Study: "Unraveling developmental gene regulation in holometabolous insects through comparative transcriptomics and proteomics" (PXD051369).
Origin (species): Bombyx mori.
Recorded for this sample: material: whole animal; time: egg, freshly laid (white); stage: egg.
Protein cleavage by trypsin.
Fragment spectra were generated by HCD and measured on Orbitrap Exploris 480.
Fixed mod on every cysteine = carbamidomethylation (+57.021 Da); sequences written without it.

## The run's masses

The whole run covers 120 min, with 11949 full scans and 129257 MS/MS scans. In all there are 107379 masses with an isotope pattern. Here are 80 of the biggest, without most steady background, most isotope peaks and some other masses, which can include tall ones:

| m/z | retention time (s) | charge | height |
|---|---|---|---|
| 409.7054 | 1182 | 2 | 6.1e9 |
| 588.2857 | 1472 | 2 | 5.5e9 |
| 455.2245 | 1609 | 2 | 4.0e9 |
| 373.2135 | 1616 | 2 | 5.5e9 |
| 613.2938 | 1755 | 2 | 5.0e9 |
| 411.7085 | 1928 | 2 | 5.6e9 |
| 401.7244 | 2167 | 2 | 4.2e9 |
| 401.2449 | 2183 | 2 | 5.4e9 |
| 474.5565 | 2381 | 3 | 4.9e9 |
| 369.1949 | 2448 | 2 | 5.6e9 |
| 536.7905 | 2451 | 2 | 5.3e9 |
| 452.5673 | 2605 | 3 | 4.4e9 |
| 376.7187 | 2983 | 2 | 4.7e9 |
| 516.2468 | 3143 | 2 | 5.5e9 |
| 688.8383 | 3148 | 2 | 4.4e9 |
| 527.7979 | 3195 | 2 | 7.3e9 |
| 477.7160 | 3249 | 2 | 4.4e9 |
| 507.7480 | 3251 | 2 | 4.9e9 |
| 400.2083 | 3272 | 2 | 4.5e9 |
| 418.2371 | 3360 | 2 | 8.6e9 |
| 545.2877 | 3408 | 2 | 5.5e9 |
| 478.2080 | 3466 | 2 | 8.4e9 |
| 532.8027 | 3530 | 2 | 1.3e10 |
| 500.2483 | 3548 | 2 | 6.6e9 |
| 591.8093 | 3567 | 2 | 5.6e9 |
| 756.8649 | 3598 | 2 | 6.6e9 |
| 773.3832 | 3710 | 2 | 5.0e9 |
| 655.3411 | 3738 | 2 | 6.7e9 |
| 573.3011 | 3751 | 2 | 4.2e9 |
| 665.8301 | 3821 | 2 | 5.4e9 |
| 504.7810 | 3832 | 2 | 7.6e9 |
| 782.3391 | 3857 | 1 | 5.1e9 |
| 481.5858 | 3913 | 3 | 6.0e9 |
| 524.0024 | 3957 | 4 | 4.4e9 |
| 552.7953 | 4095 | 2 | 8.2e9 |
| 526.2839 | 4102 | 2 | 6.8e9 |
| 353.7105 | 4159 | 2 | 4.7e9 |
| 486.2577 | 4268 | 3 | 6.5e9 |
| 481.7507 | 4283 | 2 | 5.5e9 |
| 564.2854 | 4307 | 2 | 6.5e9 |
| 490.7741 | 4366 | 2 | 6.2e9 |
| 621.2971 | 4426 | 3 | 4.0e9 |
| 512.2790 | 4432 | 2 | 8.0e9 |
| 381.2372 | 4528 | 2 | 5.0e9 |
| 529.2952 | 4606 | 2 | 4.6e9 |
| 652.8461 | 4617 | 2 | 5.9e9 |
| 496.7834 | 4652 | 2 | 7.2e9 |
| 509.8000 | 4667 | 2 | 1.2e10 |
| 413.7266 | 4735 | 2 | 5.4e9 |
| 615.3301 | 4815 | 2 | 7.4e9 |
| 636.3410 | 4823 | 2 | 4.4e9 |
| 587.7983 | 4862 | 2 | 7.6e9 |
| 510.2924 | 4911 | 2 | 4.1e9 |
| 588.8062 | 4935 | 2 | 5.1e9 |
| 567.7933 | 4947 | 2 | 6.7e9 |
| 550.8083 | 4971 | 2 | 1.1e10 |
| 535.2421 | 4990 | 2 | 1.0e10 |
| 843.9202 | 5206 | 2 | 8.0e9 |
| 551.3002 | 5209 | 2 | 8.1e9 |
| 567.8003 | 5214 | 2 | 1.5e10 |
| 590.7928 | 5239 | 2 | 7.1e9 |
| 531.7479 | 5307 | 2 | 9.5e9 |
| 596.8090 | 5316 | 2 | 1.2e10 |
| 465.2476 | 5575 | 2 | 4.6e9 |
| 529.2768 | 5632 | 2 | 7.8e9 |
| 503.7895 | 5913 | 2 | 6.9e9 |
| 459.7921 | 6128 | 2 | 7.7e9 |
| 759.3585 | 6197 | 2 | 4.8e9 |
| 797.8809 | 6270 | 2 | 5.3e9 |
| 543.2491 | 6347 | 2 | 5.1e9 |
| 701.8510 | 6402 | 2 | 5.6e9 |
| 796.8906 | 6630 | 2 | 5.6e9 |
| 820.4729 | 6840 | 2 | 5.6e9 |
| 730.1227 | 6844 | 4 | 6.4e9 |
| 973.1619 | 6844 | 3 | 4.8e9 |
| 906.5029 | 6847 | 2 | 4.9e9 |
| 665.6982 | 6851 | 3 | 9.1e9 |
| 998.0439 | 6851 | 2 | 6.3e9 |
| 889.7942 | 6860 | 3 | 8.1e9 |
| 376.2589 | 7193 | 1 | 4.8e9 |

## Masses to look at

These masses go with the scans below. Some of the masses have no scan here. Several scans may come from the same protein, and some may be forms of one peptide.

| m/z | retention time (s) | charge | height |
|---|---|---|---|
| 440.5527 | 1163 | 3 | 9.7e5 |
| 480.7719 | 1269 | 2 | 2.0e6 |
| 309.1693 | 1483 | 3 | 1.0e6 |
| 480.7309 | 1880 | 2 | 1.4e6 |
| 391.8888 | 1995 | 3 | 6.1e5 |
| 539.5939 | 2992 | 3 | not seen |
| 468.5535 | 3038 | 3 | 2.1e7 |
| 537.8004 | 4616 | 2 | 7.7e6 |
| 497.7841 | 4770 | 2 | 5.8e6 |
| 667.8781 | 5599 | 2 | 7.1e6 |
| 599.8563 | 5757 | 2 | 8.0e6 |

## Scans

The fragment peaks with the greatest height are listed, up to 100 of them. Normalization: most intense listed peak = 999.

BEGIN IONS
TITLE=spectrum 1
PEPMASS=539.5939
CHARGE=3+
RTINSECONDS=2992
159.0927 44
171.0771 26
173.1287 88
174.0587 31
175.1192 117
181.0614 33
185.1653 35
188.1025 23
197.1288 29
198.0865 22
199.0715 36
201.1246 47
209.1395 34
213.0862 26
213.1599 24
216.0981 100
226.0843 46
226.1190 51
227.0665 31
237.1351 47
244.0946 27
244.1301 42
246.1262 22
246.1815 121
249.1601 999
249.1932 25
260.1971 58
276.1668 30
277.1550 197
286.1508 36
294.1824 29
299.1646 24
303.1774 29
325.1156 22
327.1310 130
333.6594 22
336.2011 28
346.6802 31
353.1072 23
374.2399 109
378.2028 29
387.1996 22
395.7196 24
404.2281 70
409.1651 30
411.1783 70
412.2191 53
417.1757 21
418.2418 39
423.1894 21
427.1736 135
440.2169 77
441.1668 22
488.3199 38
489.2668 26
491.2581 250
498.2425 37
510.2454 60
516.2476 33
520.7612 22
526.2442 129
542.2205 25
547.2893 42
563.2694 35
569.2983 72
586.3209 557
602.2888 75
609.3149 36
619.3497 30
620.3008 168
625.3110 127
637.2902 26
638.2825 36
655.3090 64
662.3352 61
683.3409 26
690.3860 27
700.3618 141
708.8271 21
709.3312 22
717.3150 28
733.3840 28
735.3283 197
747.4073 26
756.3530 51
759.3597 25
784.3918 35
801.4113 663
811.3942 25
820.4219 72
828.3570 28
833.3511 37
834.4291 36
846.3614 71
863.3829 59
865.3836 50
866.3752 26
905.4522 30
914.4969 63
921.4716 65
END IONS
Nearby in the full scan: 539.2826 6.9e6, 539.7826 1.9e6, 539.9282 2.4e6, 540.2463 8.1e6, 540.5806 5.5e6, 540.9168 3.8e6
Labelled peaks: y1 +R 175.1192, y2 +T 276.1668, y4 +AA 418.2418, y5 +E 547.2893, y7 +SV 733.3840, y8 +S 820.4219, y9 +T 921.4716, y13(2+) 708.8271, y14(2+) +T 759.3597, b2 +VT 201.1246, b3 +W 387.1996, y10-H2O(2+) 520.7612, b8-H2O 866.3752, a2 173.1287, imm. W 159.0927, y13(2+)+i 709.3312
Best hit: VTWDGHTSSVEAATR
Estimated confidence: 90%
Protein: Splicing factor 3A subunit 1 (A0A8R2ALF7)
Probably mixed in: SWHVVM[+15.9949]QDESTQR [z=3] - y2 303.1774, y3 404.2281, b3 411.1783, y4 491.2581, b4 510.2454, b5 609.3149, y5 620.3008, y6 735.3283, b6 756.3530, y7 863.3829

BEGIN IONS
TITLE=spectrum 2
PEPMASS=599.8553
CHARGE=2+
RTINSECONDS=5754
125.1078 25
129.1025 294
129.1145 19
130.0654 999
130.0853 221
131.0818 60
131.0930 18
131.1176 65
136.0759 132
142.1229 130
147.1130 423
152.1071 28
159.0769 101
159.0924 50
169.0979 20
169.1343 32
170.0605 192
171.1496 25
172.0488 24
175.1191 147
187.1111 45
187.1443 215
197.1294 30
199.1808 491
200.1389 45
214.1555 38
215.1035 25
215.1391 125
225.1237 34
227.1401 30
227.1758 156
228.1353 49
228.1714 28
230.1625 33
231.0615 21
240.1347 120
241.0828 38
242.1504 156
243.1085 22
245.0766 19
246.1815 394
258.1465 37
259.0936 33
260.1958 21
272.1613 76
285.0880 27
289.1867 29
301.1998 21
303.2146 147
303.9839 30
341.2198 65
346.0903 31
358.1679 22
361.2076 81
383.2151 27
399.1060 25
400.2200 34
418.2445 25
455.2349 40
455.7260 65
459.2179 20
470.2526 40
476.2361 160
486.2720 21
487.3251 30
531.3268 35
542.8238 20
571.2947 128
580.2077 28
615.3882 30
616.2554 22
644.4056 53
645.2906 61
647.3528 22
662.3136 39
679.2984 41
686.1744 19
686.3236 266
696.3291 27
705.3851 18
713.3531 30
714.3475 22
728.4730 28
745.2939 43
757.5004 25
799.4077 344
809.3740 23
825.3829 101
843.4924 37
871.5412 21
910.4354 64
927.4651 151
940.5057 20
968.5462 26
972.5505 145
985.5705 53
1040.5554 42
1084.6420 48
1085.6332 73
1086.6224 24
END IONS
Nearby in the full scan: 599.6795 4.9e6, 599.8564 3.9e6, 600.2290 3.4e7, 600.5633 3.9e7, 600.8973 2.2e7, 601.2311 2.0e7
Labelled peaks: y1 +K 147.1130, y2 +L 260.1958, y4 +NI 487.3251, y5 +Q 615.3882, y6 +I 728.4730, y7 +D 843.4924, y8 +E 972.5505, y9 +I 1085.6332, b2 +II 227.1758, y1-H2O 129.1025, y1-NH3 130.0853, a2 199.1808
Best hit: IIEDIQNILK
Estimated confidence: 99%
Protein: N-terminal acetyltransferase B complex subunit MDM20 homolog (A0A8R2G9D6)

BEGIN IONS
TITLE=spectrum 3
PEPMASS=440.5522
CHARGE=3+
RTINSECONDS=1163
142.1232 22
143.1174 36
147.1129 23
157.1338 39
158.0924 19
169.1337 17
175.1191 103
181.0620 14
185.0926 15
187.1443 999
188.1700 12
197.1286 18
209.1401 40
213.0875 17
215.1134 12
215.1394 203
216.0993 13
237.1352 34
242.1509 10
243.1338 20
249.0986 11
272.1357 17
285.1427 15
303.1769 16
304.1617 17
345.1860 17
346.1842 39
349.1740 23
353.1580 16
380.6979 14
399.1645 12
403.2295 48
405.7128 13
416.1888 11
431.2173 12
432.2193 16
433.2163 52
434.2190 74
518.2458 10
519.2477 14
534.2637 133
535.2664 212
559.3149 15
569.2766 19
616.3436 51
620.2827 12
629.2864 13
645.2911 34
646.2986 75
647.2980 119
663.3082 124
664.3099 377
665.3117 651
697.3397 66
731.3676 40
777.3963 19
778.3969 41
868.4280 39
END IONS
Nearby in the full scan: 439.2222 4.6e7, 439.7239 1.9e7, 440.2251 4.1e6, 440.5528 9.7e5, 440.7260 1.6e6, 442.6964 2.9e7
Labelled peaks: y1 +R 175.1191, y2 +E 304.1617, y3 +V 403.2295, y5 +GV 559.3149, y6 +G 616.3436, y7 +D 731.3676, y8 +H 868.4280, b2 +SQ 216.0993, b3 +H 353.1580, y1-NH3 158.0924, b4-H2O 434.2190
Best hit: SQHVHDGGVVER
Estimated confidence: 90%
Protein: N-terminal acetyltransferase B complex subunit MDM20 homolog (A0A8R2G9D6)

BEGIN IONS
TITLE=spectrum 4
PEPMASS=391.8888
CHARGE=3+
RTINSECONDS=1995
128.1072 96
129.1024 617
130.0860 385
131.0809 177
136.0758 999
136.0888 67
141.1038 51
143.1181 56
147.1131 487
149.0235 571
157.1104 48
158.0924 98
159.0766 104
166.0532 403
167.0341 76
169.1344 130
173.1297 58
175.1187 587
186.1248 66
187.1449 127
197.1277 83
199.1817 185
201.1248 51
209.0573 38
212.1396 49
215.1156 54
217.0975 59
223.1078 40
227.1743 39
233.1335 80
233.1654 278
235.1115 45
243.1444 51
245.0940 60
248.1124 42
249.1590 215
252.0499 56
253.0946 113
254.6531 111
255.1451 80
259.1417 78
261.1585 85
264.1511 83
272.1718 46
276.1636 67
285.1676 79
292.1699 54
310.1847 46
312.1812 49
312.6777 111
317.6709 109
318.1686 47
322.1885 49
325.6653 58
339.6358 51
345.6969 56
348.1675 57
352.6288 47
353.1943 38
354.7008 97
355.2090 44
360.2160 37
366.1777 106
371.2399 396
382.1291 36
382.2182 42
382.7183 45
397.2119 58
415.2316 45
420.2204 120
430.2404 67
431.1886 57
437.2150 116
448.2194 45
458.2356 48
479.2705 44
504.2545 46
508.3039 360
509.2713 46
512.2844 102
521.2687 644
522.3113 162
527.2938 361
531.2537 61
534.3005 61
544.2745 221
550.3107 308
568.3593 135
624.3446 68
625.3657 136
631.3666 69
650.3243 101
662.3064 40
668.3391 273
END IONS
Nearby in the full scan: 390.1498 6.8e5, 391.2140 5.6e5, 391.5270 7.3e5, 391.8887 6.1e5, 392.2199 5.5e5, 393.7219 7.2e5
Labelled peaks: y1 +R 175.1187, y2 +P 272.1718, y4 +SA 430.2404, y5 +P 527.2938, y5(2+) 264.1511, y6 +P 624.3446, y6(2+) 312.6777, b3 +AGR 285.1676, b4 +P 382.2182, b5 +P 479.2705, b6 +A 550.3107, y1-NH3 158.0924, y2-NH3 255.1451, a6 522.3113
Best hit: AGRPPAPPSAPR
Estimated confidence: 99%
Protein: Splicing factor 3A subunit 1 (A0A8R2ALF7)

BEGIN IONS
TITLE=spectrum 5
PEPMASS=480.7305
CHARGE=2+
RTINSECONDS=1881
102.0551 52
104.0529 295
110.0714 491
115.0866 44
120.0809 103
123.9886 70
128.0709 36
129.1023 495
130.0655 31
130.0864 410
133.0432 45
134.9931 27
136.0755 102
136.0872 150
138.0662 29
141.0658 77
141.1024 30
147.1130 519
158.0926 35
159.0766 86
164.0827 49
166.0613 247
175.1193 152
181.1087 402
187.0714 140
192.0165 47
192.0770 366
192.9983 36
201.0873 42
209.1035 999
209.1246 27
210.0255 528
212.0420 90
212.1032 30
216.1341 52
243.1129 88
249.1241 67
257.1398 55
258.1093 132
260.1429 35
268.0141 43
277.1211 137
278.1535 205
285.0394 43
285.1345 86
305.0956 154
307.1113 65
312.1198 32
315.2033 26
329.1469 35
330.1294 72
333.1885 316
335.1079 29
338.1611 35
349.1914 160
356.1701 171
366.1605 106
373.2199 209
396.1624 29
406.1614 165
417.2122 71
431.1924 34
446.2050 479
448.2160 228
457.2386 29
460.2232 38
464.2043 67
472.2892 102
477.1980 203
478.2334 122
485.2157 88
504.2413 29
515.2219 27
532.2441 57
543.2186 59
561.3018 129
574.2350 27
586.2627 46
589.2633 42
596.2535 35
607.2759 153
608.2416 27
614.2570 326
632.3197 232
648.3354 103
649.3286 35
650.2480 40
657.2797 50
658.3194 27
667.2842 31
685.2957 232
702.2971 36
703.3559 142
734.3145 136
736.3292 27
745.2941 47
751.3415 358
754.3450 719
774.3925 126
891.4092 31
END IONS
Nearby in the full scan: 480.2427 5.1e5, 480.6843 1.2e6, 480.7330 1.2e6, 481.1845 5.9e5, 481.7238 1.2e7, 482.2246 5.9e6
Labelled peaks: y1 +R 175.1193, y3 +PT 373.2199, y4 +V 472.2892, y5 +C 632.3197, y6 +A 703.3559, y7 +A 774.3925, b2 +AD 187.0714, b3 +A 258.1093, b4 +A 329.1469, b7 +CVP 685.2957, y1-NH3 158.0926, b7-H2O 667.2842, a2 159.0766, imm. C(cam) 133.0432
Best hit: ADAACVPTR
Estimated confidence: 90%
Protein: N-terminal acetyltransferase B complex subunit MDM20 homolog (A0A8R2G9D6)
Probably mixed in: AHFEEAMK [z=2] - y1 147.1130, b2 209.1035, y2 278.1535, y3 349.1914, b3 356.1701, y4 478.2334, b4 485.2157, y5 607.2759, b5 614.2570, y6 754.3450, y7 891.4092

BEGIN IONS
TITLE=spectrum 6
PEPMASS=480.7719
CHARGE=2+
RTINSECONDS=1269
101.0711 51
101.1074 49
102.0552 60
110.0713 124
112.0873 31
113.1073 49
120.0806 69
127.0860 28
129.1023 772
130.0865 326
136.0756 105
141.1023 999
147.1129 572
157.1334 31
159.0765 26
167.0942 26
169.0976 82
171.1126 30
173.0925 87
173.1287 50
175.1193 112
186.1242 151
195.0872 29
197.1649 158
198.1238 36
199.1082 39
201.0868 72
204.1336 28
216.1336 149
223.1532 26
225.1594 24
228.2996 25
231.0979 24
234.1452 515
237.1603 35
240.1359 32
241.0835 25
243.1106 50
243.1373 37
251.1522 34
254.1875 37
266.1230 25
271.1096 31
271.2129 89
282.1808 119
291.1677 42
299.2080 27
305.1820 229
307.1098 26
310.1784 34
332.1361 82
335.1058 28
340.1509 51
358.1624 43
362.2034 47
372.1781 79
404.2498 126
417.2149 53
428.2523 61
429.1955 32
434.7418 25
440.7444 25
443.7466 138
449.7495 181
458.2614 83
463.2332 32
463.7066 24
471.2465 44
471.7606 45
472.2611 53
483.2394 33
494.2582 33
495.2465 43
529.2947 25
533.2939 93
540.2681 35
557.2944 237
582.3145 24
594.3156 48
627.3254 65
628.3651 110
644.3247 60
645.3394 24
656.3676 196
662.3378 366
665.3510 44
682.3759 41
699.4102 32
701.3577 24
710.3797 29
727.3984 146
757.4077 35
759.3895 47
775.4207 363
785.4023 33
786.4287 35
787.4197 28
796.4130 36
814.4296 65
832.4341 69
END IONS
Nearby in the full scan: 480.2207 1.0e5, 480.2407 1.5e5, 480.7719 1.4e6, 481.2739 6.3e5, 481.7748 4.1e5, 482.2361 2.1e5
Labelled peaks: y1 +K 147.1129, y3 +EK 404.2498, y4 +E 533.2939, y5 +E 662.3378, y6 +I 775.4207, y7 +G 832.4341, b2 +KG 186.1242, b3 +I 299.2080, b4 +E 428.2523, b5 +E 557.2944, b7 +EK 814.4296, y1-H2O 129.1023, y1-NH3 130.0865, y5-H2O 644.3247, y6-H2O 757.4077, b2-NH3 169.0976, b3-NH3 282.1808, b5-NH3 540.2681, a1 101.1074, a3 271.2129, a5 529.2947, precursor-NH3(2+) 472.2611, internal-IEE 372.1781, internal-GIEE 429.1955, imm. E 102.0552
Best hit: KGIEEEKK
Estimated confidence: 55%
Not ruled out: KIGEEEKK (prob. 20%)
The peaks leave doubt about the order of one residue pair.

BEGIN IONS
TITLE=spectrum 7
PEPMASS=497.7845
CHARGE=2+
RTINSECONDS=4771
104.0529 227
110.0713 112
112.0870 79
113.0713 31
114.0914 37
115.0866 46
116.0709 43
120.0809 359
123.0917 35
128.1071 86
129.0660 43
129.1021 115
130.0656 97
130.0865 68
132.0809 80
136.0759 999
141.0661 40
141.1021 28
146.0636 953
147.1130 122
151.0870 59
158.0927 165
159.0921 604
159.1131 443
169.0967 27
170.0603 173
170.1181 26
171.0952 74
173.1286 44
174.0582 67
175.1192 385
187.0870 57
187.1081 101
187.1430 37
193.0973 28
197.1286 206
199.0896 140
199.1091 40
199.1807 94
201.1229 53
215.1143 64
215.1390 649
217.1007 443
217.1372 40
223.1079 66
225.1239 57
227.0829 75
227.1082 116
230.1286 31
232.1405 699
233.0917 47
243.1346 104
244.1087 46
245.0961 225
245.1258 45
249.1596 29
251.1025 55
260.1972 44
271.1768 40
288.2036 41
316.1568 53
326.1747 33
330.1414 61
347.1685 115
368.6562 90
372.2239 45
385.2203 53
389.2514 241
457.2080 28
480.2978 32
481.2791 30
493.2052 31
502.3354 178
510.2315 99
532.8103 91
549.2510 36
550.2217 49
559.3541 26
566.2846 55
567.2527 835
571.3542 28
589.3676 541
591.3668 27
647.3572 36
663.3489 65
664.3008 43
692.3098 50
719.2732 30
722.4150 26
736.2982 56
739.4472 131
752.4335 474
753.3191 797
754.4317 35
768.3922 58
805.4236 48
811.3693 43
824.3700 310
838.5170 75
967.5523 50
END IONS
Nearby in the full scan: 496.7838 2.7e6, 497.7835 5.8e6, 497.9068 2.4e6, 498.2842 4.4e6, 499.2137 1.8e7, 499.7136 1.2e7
Labelled peaks: y1 +R 175.1192, y2 +L 288.2036, y3 +T 389.2514, y4 +I 502.3354, y5 +S 589.3676, y6 +Y 752.4335, b2 +EL 243.1346, y1-NH3 158.0927, y2-NH3 271.1768, y3-NH3 372.2239, y5-H2O 571.3542, b2-H2O 225.1239, a2 215.1390, imm. R-NH3 112.0870, imm. Y 136.0759
Best hit: ELYSITLR
Estimated confidence: 95%
Protein: N-terminal acetyltransferase B complex subunit MDM20 homolog (A0A8R2G9D6)

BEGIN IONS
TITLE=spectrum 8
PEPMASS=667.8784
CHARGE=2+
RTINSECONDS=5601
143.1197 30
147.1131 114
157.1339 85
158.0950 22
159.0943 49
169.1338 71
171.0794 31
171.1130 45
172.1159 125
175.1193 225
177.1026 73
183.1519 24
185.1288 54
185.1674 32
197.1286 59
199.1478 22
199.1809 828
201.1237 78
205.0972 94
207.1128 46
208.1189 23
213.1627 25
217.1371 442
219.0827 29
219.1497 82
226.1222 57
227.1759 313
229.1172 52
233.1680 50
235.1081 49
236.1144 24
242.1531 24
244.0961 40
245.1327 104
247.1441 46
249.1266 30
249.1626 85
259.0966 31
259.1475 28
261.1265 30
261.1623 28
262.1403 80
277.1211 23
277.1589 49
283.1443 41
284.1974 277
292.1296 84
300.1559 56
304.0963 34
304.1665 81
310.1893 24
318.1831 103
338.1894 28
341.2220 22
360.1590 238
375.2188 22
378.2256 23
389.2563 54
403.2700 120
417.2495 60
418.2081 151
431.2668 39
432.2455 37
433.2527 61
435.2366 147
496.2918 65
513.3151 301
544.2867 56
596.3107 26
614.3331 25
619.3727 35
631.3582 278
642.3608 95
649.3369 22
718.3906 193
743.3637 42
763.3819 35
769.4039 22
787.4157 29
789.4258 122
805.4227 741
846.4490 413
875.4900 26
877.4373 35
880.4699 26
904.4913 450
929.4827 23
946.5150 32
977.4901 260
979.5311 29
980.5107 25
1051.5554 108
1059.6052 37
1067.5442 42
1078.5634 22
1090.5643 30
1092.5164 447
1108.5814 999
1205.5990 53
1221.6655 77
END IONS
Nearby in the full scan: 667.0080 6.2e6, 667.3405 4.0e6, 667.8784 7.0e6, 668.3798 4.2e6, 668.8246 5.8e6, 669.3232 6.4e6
Labelled peaks: y1 +R 175.1193, y3 +PY 435.2366, y5 +PV 631.3582, y6 +S 718.3906, y7 +S 805.4227, y8 +V 904.4913, y9 +F 1051.5554, y10 +G 1108.5814, y11 +I 1221.6655, b2 +II 227.1759, b3 +G 284.1974, b4 +F 431.2668, y1-NH3 158.0950, y3-NH3 418.2081, y5-NH3 614.3331, y7-H2O 787.4157, y10-H2O 1090.5643, a2 199.1809, a4 403.2700, internal-IG-CO 143.1197, internal-PV-CO 169.1338, internal-IG 171.1130, internal-GF-CO 177.1026, internal-PV 197.1286, internal-GF 205.0972, internal-FV-CO 219.1497, internal-FV 247.1441, internal-PY 261.1265, internal-GFV 304.1665, internal-IGF 318.1831, internal-IGFV 417.2495
Best hit: IIGFVSSPVPYR
Estimated confidence: 99%
Protein: N-terminal acetyltransferase B complex subunit MDM20 homolog (A0A8R2G9D6)

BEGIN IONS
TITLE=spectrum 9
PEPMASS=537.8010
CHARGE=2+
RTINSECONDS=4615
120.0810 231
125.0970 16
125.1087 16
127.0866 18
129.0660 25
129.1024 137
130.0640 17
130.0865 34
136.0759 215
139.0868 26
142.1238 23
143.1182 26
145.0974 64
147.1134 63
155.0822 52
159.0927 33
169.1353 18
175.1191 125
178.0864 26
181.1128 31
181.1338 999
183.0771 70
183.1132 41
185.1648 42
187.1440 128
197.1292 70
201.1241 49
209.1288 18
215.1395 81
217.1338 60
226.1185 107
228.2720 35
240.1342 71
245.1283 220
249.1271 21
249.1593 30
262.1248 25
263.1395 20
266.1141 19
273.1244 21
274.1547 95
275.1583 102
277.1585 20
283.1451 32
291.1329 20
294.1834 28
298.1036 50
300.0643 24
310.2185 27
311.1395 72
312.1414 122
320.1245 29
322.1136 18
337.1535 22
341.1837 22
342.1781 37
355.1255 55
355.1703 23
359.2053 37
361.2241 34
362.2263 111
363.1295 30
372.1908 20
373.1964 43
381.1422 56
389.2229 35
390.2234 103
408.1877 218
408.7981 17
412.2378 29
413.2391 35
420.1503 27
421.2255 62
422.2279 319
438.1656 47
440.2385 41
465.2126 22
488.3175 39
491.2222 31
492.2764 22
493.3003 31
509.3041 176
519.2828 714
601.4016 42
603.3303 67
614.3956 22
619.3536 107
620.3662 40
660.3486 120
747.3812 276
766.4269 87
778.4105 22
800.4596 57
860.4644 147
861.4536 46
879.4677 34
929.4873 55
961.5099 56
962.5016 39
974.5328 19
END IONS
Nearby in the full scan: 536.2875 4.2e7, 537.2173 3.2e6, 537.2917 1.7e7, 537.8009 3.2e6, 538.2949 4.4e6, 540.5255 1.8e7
Labelled peaks: y1 +R 175.1191, y3 +PS 359.2053, y5 +PF 603.3303, y6 +G 660.3486, y7 +S 747.3812, y8 +I 860.4644, y9 +T 961.5099, b2 +IT 215.1395, y2-NH3 245.1283, y3-NH3 342.1781, b2-H2O 197.1292, a2 187.1440, imm. F 120.0810
Best hit: ITISGPFPSR
Estimated confidence: 99%
Protein: N-terminal acetyltransferase B complex subunit MDM20 homolog (A0A8R2G9D6)

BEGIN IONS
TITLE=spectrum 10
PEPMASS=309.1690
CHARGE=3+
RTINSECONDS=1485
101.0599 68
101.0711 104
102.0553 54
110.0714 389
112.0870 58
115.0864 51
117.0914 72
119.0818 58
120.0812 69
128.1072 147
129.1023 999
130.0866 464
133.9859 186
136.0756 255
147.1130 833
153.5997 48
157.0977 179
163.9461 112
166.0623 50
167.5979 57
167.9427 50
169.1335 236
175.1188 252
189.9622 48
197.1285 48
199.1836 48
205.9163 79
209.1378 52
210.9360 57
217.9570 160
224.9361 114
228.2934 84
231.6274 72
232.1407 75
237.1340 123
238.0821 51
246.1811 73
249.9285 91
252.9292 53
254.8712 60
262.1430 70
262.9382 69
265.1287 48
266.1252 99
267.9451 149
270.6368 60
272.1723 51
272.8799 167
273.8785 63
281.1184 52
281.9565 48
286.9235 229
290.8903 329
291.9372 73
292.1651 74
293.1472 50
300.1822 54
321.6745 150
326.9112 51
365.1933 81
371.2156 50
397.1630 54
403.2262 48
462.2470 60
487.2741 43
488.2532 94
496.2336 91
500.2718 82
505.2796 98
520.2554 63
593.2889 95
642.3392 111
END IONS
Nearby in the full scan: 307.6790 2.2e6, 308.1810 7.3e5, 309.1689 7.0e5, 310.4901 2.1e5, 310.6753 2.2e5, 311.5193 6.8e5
Labelled peaks: -
Best hit: no confident match

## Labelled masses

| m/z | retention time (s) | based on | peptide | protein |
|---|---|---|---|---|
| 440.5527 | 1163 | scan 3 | SQHVHDGGVVER | N-terminal acetyltransferase B complex subunit MDM20 homolog (A0A8R2G9D6) |
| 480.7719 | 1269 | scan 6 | KGIEEEKK (uncertain) | - |
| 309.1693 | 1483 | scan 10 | unassigned | - |
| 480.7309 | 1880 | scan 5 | ADAACVPTR | N-terminal acetyltransferase B complex subunit MDM20 homolog (A0A8R2G9D6) |
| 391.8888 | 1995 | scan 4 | AGRPPAPPSAPR | Splicing factor 3A subunit 1 (A0A8R2ALF7) |
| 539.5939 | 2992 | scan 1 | VTWDGHTSSVEAATR | Splicing factor 3A subunit 1 (A0A8R2ALF7) |
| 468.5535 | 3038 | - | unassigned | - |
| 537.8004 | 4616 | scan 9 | ITISGPFPSR | N-terminal acetyltransferase B complex subunit MDM20 homolog (A0A8R2G9D6) |
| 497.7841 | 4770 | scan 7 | ELYSITLR | N-terminal acetyltransferase B complex subunit MDM20 homolog (A0A8R2G9D6) |
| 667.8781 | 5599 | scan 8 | IIGFVSSPVPYR | N-terminal acetyltransferase B complex subunit MDM20 homolog (A0A8R2G9D6) |
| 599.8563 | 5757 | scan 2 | IIEDIQNILK | N-terminal acetyltransferase B complex subunit MDM20 homolog (A0A8R2G9D6) |

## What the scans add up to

- Scans 1 and 4: 2 peptides of Splicing factor 3A subunit 1 (A0A8R2ALF7). These scans cover residues 494-508 and 551-562 of its 739 residues.
- Scans 2, 3, 5, 7, 8 and 9: 6 peptides of N-terminal acetyltransferase B complex subunit MDM20 homolog (A0A8R2G9D6). These scans cover residues 5-16, 533-541, 712-741 and 898-907 of its 922 residues.